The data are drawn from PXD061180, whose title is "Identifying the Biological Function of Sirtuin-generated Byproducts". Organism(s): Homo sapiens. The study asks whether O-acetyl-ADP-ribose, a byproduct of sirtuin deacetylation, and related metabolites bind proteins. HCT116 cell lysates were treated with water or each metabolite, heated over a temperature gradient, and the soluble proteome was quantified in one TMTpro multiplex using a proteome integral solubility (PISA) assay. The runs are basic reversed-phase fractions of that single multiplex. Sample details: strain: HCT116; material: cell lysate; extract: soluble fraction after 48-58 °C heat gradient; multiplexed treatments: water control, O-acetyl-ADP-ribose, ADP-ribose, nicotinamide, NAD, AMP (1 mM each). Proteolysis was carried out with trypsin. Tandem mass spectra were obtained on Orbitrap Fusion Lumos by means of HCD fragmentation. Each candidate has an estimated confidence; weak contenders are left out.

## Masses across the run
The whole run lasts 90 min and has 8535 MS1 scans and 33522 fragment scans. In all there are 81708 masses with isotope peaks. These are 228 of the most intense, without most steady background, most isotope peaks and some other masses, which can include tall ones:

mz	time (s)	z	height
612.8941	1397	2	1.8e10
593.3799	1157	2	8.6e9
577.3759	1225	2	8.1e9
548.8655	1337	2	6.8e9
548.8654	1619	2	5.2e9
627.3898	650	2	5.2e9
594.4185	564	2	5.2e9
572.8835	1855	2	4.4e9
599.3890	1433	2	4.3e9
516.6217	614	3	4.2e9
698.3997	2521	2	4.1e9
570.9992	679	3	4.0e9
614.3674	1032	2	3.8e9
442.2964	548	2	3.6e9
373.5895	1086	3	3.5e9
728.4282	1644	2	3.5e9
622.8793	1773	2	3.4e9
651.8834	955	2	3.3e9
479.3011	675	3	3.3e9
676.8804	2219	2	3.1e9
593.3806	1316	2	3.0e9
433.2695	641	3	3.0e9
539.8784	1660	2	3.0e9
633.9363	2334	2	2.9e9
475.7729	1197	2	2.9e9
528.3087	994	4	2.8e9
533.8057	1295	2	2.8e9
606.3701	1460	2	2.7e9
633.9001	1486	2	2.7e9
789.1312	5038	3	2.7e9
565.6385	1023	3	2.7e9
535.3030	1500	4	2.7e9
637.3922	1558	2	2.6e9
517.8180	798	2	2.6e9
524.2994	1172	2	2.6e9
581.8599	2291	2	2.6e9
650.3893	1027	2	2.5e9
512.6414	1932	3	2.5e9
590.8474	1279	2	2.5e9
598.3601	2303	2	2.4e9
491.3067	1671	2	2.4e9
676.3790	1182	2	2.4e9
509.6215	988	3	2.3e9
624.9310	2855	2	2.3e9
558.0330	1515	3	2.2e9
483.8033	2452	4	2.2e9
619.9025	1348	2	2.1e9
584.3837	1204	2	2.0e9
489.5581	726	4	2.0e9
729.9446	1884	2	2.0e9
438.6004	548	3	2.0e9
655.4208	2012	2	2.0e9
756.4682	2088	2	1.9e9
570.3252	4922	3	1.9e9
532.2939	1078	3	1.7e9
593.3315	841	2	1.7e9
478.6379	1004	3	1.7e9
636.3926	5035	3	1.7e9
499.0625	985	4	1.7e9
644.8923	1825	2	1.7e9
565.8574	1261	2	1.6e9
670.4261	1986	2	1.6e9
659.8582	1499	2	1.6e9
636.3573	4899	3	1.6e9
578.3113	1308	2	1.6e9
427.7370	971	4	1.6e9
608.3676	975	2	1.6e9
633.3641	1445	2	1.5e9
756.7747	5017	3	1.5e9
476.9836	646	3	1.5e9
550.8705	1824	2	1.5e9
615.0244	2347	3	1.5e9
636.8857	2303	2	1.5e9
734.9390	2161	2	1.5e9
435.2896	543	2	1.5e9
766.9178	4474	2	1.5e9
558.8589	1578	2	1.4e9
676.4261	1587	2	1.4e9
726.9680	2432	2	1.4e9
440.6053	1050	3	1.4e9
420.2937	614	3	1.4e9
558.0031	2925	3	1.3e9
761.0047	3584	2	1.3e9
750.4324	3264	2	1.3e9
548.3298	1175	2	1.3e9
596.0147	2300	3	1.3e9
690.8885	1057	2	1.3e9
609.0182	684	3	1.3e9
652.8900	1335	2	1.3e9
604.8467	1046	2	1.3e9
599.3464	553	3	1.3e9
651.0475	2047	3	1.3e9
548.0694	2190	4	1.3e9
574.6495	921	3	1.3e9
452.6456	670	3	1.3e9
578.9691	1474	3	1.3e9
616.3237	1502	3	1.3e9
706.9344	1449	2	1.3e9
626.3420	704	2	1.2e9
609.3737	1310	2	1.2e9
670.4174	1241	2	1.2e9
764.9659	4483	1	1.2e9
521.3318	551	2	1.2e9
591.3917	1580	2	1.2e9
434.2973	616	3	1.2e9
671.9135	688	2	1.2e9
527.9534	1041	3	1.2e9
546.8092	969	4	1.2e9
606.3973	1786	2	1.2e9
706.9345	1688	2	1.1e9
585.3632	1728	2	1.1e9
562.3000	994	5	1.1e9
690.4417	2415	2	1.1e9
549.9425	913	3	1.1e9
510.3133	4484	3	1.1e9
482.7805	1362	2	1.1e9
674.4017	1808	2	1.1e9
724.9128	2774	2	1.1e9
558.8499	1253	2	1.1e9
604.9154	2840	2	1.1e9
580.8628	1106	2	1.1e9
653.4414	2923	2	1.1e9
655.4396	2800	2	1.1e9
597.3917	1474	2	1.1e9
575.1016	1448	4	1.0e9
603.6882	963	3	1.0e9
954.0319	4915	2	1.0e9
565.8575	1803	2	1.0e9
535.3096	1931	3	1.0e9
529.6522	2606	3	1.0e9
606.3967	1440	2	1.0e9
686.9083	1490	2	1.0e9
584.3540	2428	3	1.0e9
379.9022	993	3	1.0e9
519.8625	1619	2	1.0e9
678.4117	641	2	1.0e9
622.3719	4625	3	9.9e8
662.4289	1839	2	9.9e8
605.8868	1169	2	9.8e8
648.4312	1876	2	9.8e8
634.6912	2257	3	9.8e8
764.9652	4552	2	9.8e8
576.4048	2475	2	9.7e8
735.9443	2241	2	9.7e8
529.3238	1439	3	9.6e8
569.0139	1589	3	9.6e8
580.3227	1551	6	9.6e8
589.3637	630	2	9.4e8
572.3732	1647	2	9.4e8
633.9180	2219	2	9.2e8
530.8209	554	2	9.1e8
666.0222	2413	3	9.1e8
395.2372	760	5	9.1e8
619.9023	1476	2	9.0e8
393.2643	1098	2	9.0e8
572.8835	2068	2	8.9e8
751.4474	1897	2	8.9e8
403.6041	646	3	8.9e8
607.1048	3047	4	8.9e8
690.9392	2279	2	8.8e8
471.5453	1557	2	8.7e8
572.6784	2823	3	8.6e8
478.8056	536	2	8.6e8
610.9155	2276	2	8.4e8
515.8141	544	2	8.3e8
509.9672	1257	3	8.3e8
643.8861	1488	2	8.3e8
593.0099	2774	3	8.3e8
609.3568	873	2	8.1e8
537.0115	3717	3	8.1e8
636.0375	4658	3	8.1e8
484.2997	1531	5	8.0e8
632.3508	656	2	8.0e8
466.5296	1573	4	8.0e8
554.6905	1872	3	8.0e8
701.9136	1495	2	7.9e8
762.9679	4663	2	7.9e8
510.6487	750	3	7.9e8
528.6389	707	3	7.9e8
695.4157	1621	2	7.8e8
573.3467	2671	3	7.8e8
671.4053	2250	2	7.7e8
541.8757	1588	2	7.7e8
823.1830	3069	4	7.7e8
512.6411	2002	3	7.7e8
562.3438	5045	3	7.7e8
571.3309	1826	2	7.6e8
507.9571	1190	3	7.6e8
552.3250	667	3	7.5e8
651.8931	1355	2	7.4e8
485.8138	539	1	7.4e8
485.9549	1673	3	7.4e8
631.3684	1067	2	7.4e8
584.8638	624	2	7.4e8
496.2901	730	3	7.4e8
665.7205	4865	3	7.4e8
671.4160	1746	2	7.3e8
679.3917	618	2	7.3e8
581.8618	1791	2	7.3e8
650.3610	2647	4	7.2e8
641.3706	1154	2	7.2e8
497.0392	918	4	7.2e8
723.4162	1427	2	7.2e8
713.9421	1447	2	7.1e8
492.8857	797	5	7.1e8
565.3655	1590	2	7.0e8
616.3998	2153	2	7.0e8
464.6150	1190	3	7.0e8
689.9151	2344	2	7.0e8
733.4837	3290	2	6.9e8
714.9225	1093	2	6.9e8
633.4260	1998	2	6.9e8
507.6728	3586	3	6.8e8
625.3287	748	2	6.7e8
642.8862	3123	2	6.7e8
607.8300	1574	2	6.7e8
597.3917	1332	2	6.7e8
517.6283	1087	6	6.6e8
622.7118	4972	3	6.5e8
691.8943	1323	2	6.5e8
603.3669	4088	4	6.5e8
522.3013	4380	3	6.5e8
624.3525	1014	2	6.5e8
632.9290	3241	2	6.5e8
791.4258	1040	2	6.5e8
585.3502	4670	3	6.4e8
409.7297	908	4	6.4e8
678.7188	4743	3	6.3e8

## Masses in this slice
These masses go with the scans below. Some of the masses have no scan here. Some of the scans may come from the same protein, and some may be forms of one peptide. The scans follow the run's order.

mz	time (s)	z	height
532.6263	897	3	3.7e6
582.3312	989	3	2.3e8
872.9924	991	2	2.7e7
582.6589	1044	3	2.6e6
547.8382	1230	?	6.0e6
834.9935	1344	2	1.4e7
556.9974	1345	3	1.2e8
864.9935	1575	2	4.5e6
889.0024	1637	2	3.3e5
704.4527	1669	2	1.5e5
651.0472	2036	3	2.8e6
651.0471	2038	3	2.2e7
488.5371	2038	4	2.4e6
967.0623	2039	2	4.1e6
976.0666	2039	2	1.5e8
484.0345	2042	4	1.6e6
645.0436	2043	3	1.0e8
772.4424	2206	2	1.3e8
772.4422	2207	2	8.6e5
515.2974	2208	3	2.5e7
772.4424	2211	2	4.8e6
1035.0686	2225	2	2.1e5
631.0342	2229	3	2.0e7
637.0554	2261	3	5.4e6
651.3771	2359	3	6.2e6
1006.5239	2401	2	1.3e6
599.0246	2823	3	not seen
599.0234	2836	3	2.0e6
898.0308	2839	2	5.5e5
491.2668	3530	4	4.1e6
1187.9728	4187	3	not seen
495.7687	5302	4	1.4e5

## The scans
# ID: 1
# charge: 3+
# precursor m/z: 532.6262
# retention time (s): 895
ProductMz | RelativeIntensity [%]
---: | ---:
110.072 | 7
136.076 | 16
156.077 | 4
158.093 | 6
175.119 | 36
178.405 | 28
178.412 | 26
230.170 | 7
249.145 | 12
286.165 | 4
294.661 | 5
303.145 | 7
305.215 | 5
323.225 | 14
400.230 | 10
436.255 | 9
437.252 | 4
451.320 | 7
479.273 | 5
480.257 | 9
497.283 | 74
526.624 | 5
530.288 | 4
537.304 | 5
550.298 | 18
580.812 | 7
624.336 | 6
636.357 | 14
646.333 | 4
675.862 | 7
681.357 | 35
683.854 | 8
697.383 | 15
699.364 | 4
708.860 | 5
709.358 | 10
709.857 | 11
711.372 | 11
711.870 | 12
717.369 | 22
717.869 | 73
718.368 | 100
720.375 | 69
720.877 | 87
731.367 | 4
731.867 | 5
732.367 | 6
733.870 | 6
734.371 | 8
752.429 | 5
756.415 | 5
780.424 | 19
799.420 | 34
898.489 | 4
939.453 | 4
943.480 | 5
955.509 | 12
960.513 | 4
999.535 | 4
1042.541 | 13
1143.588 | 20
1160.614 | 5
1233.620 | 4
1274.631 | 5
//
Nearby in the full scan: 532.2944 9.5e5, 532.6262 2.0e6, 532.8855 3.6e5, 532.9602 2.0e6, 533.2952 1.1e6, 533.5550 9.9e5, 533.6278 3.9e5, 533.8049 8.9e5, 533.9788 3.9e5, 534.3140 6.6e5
What each peak is:
136.076,Y immonium
158.093,y1-NH3
175.119,y1
249.145,y5(2+)
305.215,cleaved tag
400.230,y4
436.255,b1
480.257,y5-NH3
497.283,y5
526.624,p-H2O(3+)
530.288,y10(2+)
537.304,b2
550.298,b7(2+)
580.812,y11(2+)
624.336,b3
636.357,y6-NH3
675.862,b10(2+)
681.357,b4
752.429,a5
780.424,b5
799.420,y7-NH3
898.489,y8-NH3
943.480,b6
955.509,y9-NH3
1042.541,y10-NH3
1143.588,y11-NH3
1160.614,y11
Peptide: (tmtpro)-MTSGVYRPPGAR
Reliability: 99%

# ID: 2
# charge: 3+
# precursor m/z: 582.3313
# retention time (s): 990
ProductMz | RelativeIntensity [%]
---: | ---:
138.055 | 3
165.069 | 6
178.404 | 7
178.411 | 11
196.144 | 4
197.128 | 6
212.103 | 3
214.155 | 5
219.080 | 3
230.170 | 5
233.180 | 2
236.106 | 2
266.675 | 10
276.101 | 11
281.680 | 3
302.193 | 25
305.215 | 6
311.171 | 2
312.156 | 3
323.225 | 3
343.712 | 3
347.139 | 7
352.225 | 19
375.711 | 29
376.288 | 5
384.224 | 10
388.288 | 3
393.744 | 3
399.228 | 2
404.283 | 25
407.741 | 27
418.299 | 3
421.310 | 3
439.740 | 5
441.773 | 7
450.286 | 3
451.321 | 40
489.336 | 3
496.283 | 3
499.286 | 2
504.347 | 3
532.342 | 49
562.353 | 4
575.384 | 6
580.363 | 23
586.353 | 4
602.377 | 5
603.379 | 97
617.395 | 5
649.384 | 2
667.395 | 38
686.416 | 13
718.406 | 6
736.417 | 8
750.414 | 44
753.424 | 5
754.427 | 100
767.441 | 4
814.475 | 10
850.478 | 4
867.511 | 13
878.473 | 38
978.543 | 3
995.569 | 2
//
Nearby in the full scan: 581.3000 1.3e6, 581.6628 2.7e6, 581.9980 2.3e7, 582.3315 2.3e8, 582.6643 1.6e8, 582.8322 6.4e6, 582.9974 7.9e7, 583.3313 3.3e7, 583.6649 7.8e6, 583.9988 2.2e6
What each peak is:
219.080,internal AM(ox)
276.101,internal M(ox)Q
281.680,y2-H2O(2+)
305.215,cleaved tag
347.139,internal QAM(ox)
376.288,a1
404.283,b1
451.321,y1
504.347,a2
532.342,b2
562.353,y2-H2O
575.384,a3
580.363,y2
586.353,b3-NH3
603.379,b3
649.384,y3-H2O
667.395,y3
686.416,b4-CH4SO
736.417,y4-H2O
750.414,b4
754.427,y4
814.475,b5-CH4SO
850.478,y5-NH3
867.511,y5
878.473,b5
978.543,y6-NH3
995.569,y6
Peptide: (tmtpro)-VQAM(ox)QISSEK(tmtpro)
Reliability: 99%

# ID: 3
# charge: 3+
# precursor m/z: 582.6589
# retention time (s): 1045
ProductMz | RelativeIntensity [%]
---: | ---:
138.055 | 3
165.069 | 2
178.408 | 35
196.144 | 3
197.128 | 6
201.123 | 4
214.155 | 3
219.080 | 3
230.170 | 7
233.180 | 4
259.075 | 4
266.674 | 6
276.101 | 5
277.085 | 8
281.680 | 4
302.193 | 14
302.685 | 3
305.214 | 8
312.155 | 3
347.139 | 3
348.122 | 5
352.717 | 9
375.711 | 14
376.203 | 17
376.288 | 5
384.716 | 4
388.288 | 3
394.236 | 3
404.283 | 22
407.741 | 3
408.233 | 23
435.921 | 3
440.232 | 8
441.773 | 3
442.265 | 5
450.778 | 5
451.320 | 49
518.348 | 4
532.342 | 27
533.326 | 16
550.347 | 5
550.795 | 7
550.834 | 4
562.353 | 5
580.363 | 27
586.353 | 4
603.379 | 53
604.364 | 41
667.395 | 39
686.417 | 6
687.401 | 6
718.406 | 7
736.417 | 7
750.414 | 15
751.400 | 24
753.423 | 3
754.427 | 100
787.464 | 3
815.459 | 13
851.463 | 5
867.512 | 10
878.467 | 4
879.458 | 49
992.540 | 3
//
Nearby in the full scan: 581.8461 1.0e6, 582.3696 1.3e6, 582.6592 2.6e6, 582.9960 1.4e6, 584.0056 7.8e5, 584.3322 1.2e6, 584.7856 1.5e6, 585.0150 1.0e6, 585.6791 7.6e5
Relative to scan 2, this peptide measures about 0.98 Da heavier. Shared peaks include scan 2's b2, b3, b4, y1, y2, y3, y4 and y5. Shifted by that mass: that scan's b5 to 879.458.
What each peak is:
201.123,internal IS
219.080,internal AM(ox)
277.085,internal M(ox)Q(deam)
281.680,y2-H2O(2+)
305.214,cleaved tag
347.139,internal QAM(ox)
348.122,internal AM(ox)Q(deam)
376.288,a1
404.283,b1
451.320,y1
532.342,b2
562.353,y2-H2O
580.363,y2
586.353,b3-NH3
603.379,b3
667.395,y3
686.417,b4-CH4SO
736.417,y4-H2O
750.414,b4
754.427,y4
815.459,b5-CH4SO
851.463,a5
867.512,y5
879.458,b5
992.540,b6
Peptide: (tmtpro)-VQAM(ox)Q(deam)ISSEK(tmtpro)
Reliability: 85%
Competing matches: (tmtpro)-VQ(deam)AM(ox)QISSEK(tmtpro), 15%
The doubt is over which residue is modified.

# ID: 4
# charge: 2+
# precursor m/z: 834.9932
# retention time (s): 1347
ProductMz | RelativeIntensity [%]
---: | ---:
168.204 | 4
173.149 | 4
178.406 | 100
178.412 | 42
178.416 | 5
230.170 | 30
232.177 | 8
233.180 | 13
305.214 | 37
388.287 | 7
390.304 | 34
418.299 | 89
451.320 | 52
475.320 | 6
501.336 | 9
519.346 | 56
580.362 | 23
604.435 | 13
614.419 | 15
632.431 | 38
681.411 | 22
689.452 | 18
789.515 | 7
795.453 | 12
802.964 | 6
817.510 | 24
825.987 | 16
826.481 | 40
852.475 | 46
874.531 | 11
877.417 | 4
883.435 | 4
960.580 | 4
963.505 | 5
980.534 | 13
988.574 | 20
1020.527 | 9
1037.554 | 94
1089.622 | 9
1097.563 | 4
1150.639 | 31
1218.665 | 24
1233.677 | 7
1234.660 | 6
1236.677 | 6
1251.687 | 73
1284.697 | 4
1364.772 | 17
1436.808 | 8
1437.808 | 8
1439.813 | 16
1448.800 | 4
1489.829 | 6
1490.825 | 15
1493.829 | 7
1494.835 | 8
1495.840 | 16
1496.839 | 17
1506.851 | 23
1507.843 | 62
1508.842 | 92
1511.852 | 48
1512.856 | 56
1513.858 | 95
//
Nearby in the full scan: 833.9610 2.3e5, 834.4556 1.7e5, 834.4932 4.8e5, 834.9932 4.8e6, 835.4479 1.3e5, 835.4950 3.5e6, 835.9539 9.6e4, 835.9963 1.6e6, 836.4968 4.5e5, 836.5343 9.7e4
What each peak is:
305.214,cleaved tag
390.304,a1
418.299,b1
451.320,y1
501.336,b2-H2O
519.346,b2
580.362,y2
604.435,a3
614.419,b3-H2O
632.431,b3
681.411,y3
689.452,b4
789.515,a5
795.453,y4
817.510,b5
825.987,p-H2O(2+)
826.481,p-NH3(2+)
852.475,y5
874.531,b6
960.580,a7
963.505,y6-NH3
980.534,y6
988.574,b7
1020.527,y7-NH3
1037.554,y7
1089.622,b8
1150.639,y8
1218.665,b9
1233.677,y9-H2O
1234.660,y9-NH3
1251.687,y9
Peptide: (tmtpro)-ITIGQGNTEK(tmtpro)
Reliability: 99%

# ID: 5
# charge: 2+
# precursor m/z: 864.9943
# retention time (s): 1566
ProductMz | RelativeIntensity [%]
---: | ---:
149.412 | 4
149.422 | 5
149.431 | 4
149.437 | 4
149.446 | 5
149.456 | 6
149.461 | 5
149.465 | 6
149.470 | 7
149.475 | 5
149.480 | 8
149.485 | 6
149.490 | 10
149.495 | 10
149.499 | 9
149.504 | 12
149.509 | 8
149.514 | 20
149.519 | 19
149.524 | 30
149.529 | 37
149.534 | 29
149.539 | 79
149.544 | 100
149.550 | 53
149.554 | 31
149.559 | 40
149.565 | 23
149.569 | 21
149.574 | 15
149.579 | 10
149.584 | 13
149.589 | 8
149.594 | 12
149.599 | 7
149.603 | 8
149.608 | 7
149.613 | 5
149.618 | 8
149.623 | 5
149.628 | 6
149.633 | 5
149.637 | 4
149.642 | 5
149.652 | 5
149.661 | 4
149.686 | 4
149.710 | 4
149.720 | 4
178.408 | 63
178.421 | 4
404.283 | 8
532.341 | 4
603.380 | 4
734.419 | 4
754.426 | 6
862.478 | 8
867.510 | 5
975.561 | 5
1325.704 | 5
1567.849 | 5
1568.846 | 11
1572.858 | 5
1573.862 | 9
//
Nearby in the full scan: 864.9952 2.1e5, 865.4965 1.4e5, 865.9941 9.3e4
Compared with scan 2, this peptide measures about 16.00 Da lighter. Shared peaks include scan 2's b1, b2, b3, y4 and y5. Shifted by that mass: scan 2's b4 to 734.419, b5 to 862.478.
What each peak is:
404.283,b1
532.341,b2
603.380,b3
734.419,b4
754.426,y4
862.478,b5
867.510,y5
975.561,b6
1325.704,y9
Peptide: (tmtpro)-VQAMQISSEK(tmtpro)
Reliability: 90%

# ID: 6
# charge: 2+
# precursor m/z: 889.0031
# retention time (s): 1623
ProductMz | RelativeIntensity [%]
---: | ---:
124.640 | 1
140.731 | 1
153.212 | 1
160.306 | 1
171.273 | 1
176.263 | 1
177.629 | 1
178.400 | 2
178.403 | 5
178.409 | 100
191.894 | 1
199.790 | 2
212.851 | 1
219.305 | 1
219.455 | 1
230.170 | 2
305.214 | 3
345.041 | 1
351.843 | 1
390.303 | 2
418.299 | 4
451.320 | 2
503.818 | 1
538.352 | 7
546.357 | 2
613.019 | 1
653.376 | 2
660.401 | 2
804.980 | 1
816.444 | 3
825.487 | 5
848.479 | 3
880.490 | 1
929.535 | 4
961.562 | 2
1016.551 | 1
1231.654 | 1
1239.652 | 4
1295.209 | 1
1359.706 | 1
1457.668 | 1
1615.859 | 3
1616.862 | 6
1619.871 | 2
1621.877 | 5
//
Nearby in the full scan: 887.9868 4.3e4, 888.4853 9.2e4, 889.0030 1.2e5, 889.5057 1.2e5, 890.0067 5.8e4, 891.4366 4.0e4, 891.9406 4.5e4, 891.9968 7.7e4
What each peak is:
305.214,cleaved tag
390.303,a1
418.299,b1
451.320,y1
538.352,y2
546.357,b2
653.376,y3
660.401,b3
816.444,y4
848.479,b5
880.490,p-NH3(2+)
929.535,y5
961.562,b6
1016.551,y6
1231.654,y8
1239.652,b8
1359.706,y9
Peptide: (tmtpro)-LQNTSLYDSK(tmtpro)
Reliability: 99%

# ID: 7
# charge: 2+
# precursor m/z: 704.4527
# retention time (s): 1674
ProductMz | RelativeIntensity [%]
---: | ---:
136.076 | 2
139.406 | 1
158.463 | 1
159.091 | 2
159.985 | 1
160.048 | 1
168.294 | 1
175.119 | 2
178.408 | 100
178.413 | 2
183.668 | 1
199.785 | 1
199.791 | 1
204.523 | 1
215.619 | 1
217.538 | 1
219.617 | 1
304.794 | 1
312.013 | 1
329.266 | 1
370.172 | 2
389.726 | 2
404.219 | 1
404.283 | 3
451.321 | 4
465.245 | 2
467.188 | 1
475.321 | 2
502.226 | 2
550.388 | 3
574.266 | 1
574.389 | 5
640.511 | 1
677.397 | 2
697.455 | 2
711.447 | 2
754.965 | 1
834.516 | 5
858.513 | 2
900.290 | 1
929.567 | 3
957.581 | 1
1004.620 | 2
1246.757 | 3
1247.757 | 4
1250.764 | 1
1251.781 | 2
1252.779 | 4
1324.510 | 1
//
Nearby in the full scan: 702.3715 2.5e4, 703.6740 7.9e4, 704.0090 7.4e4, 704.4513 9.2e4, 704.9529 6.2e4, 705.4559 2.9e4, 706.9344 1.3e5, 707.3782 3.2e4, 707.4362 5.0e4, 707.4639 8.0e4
What each peak is:
404.283,b1
451.321,y1
475.321,b2
550.388,y2
574.389,b3
697.455,y3
711.447,b4
834.516,y4
858.513,b5
957.581,b6
1004.620,y6
Peptide: (tmtpro)-VAVHFVK(tmtpro)
Reliability: 99%

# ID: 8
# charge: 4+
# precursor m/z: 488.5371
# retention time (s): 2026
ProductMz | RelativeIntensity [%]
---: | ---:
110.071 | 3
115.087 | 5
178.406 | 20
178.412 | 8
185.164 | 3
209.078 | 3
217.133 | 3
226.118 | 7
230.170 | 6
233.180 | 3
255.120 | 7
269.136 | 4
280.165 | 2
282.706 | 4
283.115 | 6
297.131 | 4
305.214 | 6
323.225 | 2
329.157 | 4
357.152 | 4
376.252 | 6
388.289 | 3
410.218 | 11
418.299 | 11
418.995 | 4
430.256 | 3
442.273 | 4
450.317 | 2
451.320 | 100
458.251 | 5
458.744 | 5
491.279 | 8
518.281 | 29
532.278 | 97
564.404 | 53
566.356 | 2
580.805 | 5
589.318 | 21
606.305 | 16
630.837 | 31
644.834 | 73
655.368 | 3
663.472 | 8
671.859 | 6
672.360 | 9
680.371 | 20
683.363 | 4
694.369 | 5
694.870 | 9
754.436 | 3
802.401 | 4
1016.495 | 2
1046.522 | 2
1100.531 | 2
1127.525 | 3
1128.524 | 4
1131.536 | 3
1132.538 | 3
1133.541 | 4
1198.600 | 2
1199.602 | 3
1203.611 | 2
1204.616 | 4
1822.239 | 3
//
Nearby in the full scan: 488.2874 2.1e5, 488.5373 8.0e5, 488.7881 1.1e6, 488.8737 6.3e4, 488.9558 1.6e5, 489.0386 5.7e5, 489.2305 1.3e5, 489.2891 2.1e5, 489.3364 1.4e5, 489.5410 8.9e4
What each peak is:
226.118,internal PQ
282.706,y2(2+)
305.214,cleaved tag
329.157,internal DGR
376.252,b1
410.218,b5(2+)
451.320,y1
458.251,internal GRPF
458.744,b6(2+)
491.279,b2
532.278,b7(2+)
564.404,y2
580.805,b8(2+)
606.305,b3
644.834,b9(2+)
663.472,y3
694.369,b10(2+)
694.870,b10(2+) M+1
802.401,b5-NH3
1046.522,b7-NH3
Peptide: (tmtpro)-ADDGRPFPQVIK(tmtpro)
Reliability: 99%

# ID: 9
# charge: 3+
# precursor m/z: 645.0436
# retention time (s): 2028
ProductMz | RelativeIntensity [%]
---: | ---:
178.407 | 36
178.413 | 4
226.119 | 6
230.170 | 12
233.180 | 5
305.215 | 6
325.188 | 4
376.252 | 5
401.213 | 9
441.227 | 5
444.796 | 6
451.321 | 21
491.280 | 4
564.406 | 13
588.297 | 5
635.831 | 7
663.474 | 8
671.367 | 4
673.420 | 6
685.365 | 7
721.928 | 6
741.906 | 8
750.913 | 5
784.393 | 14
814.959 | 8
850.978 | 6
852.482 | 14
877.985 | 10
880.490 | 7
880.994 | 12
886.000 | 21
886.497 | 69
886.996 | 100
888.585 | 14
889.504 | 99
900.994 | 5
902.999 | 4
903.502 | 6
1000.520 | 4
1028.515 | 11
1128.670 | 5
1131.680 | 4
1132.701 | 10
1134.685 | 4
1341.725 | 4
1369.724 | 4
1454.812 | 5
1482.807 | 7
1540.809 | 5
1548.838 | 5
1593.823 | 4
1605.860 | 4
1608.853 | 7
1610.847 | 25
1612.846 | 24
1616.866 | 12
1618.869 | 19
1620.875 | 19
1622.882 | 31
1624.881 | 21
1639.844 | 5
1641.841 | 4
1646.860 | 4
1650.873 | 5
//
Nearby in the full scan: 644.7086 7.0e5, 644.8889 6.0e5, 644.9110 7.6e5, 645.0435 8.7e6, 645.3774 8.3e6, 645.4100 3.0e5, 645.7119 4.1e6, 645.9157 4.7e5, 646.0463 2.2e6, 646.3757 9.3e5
Relative to scan 8, the neutral mass is about 18.01 Da lighter. Recurring here: scan 8's b1, b2, y1, y2 and y3. Shifted by that mass, divided by the ion's charge: that scan's b3 to 588.297, b5(2+) to 401.213, b9(2+) to 635.831, b10(2+) to 685.365.
What each peak is:
305.215,cleaved tag
325.188,internal PQV
376.252,b1
401.213,b5(2+)
441.227,b6-NH3(2+)
444.796,y5(2+)
451.321,y1
491.280,b2
564.406,y2
588.297,b3
635.831,b9(2+)
663.474,y3
673.420,y9(2+)
685.365,b10(2+)
721.928,y10(2+)
741.906,b11(2+)
784.393,b5-NH3
888.585,y5
1028.515,b7-NH3
1132.701,y7
1341.725,a10
1369.724,b10
1454.812,a11
1482.807,b11
Peptide: (tmtpro)-ADD(-h2o)GRPFPQVIK(tmtpro)
Reliability: 90%

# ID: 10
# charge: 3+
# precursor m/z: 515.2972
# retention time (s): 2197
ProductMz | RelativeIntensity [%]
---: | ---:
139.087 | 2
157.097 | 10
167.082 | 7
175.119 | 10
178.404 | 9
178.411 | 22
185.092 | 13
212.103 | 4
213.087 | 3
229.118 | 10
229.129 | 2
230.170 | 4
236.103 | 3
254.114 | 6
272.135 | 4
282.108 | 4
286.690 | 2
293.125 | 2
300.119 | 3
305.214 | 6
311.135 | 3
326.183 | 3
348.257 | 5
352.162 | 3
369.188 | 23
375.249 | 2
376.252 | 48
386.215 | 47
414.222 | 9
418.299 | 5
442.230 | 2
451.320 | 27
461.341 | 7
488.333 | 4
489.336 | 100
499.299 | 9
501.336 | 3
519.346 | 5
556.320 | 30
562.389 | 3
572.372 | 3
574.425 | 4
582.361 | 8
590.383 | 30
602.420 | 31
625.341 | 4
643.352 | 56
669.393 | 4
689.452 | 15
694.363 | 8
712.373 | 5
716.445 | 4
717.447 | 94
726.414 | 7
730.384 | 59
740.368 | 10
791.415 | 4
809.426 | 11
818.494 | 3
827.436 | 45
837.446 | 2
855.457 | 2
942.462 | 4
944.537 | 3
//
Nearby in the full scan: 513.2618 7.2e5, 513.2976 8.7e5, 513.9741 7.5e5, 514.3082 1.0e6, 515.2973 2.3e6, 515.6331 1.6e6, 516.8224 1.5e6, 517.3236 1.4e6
What each peak is:
157.097,internal PS-CO
167.082,internal PS-H2O
175.119,y1
185.092,internal PS
212.103,internal PN
213.087,internal DP
229.118,internal ID
272.135,y2-NH3
282.108,internal DPS-H2O
300.119,internal DPS
305.214,cleaved tag
348.257,a1
369.188,y3-NH3
376.252,b1
386.215,y3
414.222,y8(2+)
442.230,internal PSSGL
461.341,a2
489.336,b2
499.299,y4
556.320,y5
574.425,a3
602.420,b3
625.341,y6-H2O
643.352,y6
689.452,a4
712.373,y7-H2O
717.447,b4
730.384,y7
809.426,y8-H2O
827.436,y8
942.462,y9
Peptide: (tmtpro)-ALIDPSSGLPNR
Reliability: 99%

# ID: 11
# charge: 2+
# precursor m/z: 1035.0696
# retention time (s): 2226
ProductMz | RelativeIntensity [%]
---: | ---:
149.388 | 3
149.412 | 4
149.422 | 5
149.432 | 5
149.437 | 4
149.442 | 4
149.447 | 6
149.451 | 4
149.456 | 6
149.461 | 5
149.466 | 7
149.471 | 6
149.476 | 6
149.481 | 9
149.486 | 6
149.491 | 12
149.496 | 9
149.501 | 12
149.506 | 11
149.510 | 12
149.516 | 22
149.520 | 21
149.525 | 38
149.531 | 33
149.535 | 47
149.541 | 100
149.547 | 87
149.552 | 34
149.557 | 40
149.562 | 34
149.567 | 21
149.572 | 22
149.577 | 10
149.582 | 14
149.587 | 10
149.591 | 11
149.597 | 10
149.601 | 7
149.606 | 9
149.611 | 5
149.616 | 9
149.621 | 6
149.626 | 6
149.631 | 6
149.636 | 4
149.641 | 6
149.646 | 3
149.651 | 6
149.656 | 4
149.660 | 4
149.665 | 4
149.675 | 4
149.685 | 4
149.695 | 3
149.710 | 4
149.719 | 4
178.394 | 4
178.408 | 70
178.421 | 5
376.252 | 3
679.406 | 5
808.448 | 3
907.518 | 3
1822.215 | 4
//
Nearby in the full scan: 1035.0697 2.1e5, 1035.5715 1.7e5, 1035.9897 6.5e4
What each peak is:
376.252,b1
679.406,y4
808.448,y5
907.518,y6
Peptide: (tmtpro)-AGAQGSLWSVEGGNK(tmtpro)
Reliability: 45%

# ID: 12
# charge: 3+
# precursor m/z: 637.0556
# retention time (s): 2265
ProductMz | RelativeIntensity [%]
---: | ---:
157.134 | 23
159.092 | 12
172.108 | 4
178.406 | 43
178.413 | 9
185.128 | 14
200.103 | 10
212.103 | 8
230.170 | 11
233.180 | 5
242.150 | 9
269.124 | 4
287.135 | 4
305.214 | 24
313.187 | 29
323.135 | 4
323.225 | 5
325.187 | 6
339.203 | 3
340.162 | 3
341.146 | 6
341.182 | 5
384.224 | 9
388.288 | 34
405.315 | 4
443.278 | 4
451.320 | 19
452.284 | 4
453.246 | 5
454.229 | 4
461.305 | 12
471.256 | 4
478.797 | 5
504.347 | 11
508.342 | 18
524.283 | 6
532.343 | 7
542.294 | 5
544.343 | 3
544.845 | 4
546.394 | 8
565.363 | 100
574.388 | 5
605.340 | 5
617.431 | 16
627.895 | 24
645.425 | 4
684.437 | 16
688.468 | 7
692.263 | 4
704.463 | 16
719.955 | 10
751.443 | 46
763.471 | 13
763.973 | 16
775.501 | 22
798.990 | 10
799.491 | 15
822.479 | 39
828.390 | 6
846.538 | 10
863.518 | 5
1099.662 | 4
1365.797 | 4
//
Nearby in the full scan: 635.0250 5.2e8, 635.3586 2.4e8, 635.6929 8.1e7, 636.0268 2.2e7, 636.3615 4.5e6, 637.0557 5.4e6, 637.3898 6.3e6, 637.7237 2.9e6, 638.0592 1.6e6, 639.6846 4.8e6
What each peak is:
157.134,a2
159.092,W immonium
172.108,internal QA-CO
185.128,b2
200.103,internal QA
242.150,internal LQ
269.124,internal QAS-H2O
287.135,internal QAS
305.214,cleaved tag
313.187,b3
384.224,b4
451.320,y1
453.246,b5-H2O
454.229,b5-NH3
471.256,b5
504.347,internal K(tmtpro)A
508.342,y2
524.283,b6-H2O
542.294,b6
544.343,b8(2+)
544.845,b8(2+) M+1
546.394,internal LK(tmtpro)
565.363,y3
617.431,internal ALK(tmtpro)
627.895,y6(2+)
684.437,y7(2+)
688.468,internal ALK(tmtpro)A
704.463,internal SALK(tmtpro)
719.955,y8(2+)
751.443,y4
763.471,y9(2+)
763.973,y9(2+) M+1
798.990,y10(2+)
799.491,y10(2+) M+1
822.479,y5
Peptide: ALQASALK(tmtpro)AWGGK(tmtpro)
Reliability: 99%

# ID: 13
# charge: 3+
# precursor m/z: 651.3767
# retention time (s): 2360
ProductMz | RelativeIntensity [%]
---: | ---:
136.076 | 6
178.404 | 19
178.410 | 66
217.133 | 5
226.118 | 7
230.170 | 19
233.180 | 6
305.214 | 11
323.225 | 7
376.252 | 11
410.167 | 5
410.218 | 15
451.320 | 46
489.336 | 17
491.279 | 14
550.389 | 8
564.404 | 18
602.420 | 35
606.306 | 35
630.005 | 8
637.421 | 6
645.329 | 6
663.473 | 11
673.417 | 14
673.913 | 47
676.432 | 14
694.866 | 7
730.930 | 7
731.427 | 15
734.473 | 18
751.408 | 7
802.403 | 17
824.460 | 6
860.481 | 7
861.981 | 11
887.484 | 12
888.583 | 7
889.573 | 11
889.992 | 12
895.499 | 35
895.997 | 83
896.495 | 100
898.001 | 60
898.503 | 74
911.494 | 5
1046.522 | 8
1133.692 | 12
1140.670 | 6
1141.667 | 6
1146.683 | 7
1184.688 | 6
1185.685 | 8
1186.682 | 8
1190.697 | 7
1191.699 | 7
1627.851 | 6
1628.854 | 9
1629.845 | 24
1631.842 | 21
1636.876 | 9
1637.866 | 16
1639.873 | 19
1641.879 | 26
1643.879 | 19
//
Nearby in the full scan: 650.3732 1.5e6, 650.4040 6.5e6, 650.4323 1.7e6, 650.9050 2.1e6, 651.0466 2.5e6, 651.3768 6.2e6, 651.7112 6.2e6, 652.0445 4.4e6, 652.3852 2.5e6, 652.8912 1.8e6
Against scan 8, this peptide measures about 0.99 Da heavier. Shared peaks include scan 8's b1, b2, b3, b5(2+), y1, y2 and y3. Shifted by that mass, divided by the ion's charge: scan 8's b9(2+) to 645.329, b10(2+) to 694.866.
What each peak is:
305.214,cleaved tag
376.252,b1
410.218,b5(2+)
451.320,y1
491.279,b2
564.404,y2
606.306,b3
645.329,b9(2+)
663.473,y3
673.913,y9(2+)
694.866,b10(2+)
731.427,y10(2+)
751.408,b11(2+)
802.403,b5-NH3
889.573,y5
1046.522,b7-NH3
1133.692,y7
Peptide: (tmtpro)-ADDGRPFPQ(deam)VIK(tmtpro)
Reliability: 95%

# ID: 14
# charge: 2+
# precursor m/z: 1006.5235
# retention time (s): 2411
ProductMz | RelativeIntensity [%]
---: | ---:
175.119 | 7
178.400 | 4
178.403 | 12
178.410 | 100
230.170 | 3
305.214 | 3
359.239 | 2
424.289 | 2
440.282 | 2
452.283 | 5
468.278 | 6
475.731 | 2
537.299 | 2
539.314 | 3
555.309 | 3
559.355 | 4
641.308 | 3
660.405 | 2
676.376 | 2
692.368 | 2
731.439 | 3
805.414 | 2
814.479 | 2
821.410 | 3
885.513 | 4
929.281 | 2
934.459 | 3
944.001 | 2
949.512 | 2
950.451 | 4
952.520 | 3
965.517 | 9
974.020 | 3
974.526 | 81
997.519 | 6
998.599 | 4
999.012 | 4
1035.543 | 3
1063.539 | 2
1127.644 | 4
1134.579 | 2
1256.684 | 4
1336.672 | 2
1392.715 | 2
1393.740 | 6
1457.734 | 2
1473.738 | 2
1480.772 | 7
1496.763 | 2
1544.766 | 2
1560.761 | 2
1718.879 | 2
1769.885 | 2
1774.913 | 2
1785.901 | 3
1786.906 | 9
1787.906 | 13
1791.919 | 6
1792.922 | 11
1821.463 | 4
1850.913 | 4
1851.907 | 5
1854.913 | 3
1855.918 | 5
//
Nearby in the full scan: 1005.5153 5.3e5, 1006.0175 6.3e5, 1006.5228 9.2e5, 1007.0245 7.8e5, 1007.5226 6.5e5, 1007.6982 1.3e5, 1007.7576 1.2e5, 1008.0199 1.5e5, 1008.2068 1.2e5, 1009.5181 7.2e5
What each peak is: none
Peptide: no confident match

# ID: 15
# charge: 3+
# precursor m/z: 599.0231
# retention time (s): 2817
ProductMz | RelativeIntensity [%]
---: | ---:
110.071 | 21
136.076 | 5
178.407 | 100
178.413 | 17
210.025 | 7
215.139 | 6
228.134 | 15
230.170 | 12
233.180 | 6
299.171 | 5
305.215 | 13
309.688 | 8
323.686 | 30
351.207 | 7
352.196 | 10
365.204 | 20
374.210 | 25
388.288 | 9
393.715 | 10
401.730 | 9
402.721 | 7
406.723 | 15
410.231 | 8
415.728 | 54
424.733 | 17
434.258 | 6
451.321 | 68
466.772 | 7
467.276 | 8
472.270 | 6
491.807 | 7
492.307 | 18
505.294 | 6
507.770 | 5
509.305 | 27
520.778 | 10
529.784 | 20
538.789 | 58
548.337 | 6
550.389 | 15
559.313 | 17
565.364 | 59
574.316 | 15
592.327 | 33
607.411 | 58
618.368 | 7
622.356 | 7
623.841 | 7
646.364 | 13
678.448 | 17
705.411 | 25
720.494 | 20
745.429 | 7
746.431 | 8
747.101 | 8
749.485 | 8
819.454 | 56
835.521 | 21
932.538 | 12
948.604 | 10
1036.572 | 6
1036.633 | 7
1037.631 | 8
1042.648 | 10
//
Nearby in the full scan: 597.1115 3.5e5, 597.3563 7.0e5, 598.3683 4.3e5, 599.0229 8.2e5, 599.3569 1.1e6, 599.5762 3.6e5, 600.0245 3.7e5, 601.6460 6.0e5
What each peak is:
299.171,internal LNA
305.215,cleaved tag
434.258,b1
451.321,y1
505.294,b2
548.337,y2-NH3
565.364,y2
574.316,b3-H2O
592.327,b3
678.448,y3
705.411,b4
749.485,y4
819.454,b5
932.538,b6
Peptide: (tmtpro)-EASINLNAINK(tmtpro)
Reliability: 99%

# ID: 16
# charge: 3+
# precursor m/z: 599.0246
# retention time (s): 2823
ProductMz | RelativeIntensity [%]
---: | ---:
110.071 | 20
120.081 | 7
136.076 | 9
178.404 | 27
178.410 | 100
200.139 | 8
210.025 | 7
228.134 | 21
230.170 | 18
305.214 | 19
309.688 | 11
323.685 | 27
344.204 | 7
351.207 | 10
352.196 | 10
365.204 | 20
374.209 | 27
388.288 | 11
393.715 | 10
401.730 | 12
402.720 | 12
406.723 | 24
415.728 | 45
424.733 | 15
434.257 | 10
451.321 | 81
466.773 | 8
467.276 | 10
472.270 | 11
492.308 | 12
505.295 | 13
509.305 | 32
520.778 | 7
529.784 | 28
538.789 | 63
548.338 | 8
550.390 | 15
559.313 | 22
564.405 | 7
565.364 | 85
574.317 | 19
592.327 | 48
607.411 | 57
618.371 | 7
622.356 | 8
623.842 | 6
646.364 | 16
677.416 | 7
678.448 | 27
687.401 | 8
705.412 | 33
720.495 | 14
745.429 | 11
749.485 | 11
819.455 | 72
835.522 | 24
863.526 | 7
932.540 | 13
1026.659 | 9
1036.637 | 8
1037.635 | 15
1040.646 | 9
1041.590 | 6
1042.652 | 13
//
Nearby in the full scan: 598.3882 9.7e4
The same precursor as scan 15 and at about the same time. The peaks in common include that scan's b3, b4, b5, b6, y1, y2, y3 and y4.
What each peak is:
305.214,cleaved tag
434.257,b1
451.321,y1
505.295,b2
548.338,y2-NH3
565.364,y2
574.317,b3-H2O
592.327,b3
677.416,a4
678.448,y3
687.401,b4-H2O
705.412,b4
749.485,y4
819.455,b5
863.526,y5
932.540,b6
Peptide: (tmtpro)-EASINLNAINK(tmtpro)
Reliability: 99%

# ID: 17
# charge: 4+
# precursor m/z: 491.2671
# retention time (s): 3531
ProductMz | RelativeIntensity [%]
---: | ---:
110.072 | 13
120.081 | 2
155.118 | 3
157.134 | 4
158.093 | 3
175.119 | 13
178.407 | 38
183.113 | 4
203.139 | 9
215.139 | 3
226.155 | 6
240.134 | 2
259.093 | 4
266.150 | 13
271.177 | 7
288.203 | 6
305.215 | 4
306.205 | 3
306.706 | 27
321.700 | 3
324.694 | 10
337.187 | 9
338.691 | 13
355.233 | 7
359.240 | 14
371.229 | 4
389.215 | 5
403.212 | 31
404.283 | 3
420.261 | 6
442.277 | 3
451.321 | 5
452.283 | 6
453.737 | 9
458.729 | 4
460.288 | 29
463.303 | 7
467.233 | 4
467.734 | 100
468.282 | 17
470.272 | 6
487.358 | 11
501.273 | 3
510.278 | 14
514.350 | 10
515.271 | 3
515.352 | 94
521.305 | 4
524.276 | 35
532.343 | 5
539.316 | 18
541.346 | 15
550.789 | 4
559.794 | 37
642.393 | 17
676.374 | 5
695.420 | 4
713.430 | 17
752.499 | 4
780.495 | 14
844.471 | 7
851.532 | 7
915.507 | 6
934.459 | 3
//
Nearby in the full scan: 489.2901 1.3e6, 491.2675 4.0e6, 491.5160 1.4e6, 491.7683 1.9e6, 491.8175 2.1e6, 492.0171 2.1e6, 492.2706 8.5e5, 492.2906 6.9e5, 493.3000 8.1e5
What each peak is:
110.072,H immonium
120.081,F immonium
155.118,internal T(-h2o)V-CO
158.093,y1-NH3
175.119,y1
183.113,internal T(-h2o)V
259.093,internal EE
271.177,y2-NH3
288.203,y2
305.215,cleaved tag
321.700,y6(2+)
338.691,b3(2+)
359.240,y3
403.212,b4(2+)
442.277,y4-H2O
452.283,b1
458.729,b5-H2O(2+)
460.288,y4
467.734,b5(2+)
515.271,b6-H2O(2+)
521.305,b2-H2O
524.276,b6(2+)
539.316,b2
541.346,y5-H2O
550.789,b7-H2O(2+)
559.794,b7(2+)
642.393,y6
676.374,b3
695.420,y7-H2O
713.430,y7
844.471,y8
915.507,y9
934.459,b5
Peptide: (tmtpro)-FSHEEIAMAT(-h2o)VTALR
Reliability: 70%
Competing matches: (tmtpro)-FSHEEIAMATVT(-h2o)ALR, 15%
The doubt is over which residue is modified.

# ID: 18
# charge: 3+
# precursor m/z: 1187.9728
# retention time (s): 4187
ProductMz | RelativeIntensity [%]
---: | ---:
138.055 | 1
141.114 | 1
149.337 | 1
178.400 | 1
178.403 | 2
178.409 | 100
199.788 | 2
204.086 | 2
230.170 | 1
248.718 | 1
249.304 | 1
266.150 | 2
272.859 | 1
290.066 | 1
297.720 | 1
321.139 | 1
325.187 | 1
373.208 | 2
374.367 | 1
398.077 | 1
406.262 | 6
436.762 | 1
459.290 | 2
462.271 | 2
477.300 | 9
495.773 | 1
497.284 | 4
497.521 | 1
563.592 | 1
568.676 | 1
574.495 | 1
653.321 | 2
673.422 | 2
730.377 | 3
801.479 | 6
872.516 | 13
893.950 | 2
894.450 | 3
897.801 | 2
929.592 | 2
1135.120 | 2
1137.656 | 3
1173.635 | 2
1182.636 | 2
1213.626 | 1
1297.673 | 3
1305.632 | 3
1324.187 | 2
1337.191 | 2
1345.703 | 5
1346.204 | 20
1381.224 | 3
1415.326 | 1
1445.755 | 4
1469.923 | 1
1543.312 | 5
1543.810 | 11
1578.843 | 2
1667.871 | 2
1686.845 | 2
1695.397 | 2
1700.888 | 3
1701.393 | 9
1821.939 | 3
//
What each peak is:
266.150,internal APP
325.187,internal PVQ
406.262,b1
459.290,b2-H2O
462.271,internal PPAPV
477.300,b2
497.284,y5
673.422,b4
730.377,y14(2+)
801.479,b5
872.516,b6
893.950,y17(2+)
894.450,y17(2+) M+1
1137.656,b9
1337.191,y26-NH3(2+)
1345.703,y26(2+)
1381.224,y27(2+)
1543.312,y30(2+)
1543.810,y30(2+) M+1
1578.843,y31(2+)
Peptide: (tmtpro)-TAPVQAPPAPVIVTETPEPAMTSGVYRPPGAR
Reliability: 90%

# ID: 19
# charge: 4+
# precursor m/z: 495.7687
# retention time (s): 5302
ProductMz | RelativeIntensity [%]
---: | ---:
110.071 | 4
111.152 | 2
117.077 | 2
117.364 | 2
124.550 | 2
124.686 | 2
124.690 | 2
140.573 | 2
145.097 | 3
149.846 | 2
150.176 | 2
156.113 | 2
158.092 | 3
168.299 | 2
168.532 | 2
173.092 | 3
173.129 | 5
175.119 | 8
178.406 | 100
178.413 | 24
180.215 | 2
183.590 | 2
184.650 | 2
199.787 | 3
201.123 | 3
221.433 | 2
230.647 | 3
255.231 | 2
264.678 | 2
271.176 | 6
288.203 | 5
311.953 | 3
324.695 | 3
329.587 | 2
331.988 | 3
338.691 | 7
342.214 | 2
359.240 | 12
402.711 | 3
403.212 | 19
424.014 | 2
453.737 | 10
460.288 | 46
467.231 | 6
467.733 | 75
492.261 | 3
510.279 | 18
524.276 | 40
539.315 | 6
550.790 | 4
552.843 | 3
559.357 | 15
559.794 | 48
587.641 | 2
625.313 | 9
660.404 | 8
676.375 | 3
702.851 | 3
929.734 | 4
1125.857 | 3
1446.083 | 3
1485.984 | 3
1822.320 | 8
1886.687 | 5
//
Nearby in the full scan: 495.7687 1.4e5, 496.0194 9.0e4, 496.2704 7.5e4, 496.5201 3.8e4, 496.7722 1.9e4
What each peak is:
110.071,H immonium
145.097,internal AT-CO
158.092,y1-NH3
173.092,internal AT
173.129,internal TV-CO
175.119,y1
201.123,internal TV
230.647,y4(2+)
271.176,y2-NH3
288.203,y2
338.691,b3(2+)
342.214,y3-NH3
359.240,y3
403.212,b4(2+)
460.288,y4
467.733,b5(2+)
524.276,b6(2+)
539.315,b2
550.790,b7-H2O(2+)
559.357,y5
559.794,b7(2+)
625.313,b8(2+)
660.404,y6
676.375,b3
Peptide: (tmtpro)-FSHEEIAMATVTALR
Reliability: 99%

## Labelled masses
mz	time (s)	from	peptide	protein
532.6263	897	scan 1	(tmtpro)-MTSGVYRPPGAR	CDV3
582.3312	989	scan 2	(tmtpro)-VQAM(ox)QISSEK(tmtpro)	CDV3
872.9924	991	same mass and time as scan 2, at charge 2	(tmtpro)-VQAM(ox)QISSEK(tmtpro)	CDV3
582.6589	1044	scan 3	(tmtpro)-VQAM(ox)Q(deam)ISSEK(tmtpro) (site uncertain)	CDV3
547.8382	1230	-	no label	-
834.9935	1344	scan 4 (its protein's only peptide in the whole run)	(tmtpro)-ITIGQGNTEK(tmtpro)	MTHFD1L (rests on one peptide)
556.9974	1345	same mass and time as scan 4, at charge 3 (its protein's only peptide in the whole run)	(tmtpro)-ITIGQGNTEK(tmtpro)	MTHFD1L (rests on one peptide)
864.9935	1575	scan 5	(tmtpro)-VQAMQISSEK(tmtpro)	CDV3
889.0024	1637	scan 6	(tmtpro)-LQNTSLYDSK(tmtpro)	POT1
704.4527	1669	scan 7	(tmtpro)-VAVHFVK(tmtpro)	POT1
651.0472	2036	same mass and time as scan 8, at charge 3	(tmtpro)-ADDGRPFPQVIK(tmtpro)	ALDOA
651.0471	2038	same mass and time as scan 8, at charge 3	(tmtpro)-ADDGRPFPQVIK(tmtpro)	ALDOA
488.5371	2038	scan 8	(tmtpro)-ADDGRPFPQVIK(tmtpro)	ALDOA
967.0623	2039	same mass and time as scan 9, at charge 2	(tmtpro)-ADD(-h2o)GRPFPQVIK(tmtpro)	ALDOA
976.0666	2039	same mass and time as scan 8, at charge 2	(tmtpro)-ADDGRPFPQVIK(tmtpro)	ALDOA
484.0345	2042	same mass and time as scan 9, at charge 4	(tmtpro)-ADD(-h2o)GRPFPQVIK(tmtpro)	ALDOA
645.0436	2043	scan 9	(tmtpro)-ADD(-h2o)GRPFPQVIK(tmtpro)	ALDOA
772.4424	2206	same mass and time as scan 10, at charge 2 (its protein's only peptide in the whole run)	(tmtpro)-ALIDPSSGLPNR	PSMF1 (rests on one peptide)
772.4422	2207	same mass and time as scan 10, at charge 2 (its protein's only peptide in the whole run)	(tmtpro)-ALIDPSSGLPNR	PSMF1 (rests on one peptide)
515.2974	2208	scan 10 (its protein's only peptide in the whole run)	(tmtpro)-ALIDPSSGLPNR	PSMF1 (rests on one peptide)
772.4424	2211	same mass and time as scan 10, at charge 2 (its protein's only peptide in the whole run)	(tmtpro)-ALIDPSSGLPNR	PSMF1 (rests on one peptide)
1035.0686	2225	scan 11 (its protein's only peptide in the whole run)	(tmtpro)-AGAQGSLWSVEGGNK(tmtpro) (only a guess)	PCYOX1L, if the peptide is right (rests on one peptide)
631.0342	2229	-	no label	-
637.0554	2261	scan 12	ALQASALK(tmtpro)AWGGK(tmtpro)	ALDOA
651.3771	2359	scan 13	(tmtpro)-ADDGRPFPQ(deam)VIK(tmtpro)	ALDOA
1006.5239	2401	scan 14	no label	-
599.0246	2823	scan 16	(tmtpro)-EASINLNAINK(tmtpro)	ALDOA
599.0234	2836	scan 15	(tmtpro)-EASINLNAINK(tmtpro)	ALDOA
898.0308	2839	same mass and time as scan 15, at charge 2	(tmtpro)-EASINLNAINK(tmtpro)	ALDOA
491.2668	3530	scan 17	(tmtpro)-FSHEEIAMAT(-h2o)VTALR (site uncertain)	ALDOA
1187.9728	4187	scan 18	(tmtpro)-TAPVQAPPAPVIVTETPEPAMTSGVYRPPGAR	CDV3
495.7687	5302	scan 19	(tmtpro)-FSHEEIAMATVTALR	ALDOA

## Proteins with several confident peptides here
- Scans 1, 2, 3, 5 and 18: 3 peptides of Protein CDV3 homolog (CDV3, Q9UKY7). These scans cover residues 100-109 and 144-175 of its 258 residues.
- Scans 6 and 7: 2 peptides of Protection of telomeres protein 1 (POT1, Q9NUX5). These scans cover residues 413-422 and 434-440 of its 634 residues.
- Scans 8, 9, 12, 13, 15, 16, 17 and 19: 4 peptides of Fructose-bisphosphate aldolase A (ALDOA, P04075). These scans cover residues 88-99, 244-258, 279-289 and 305-317 of its 364 residues.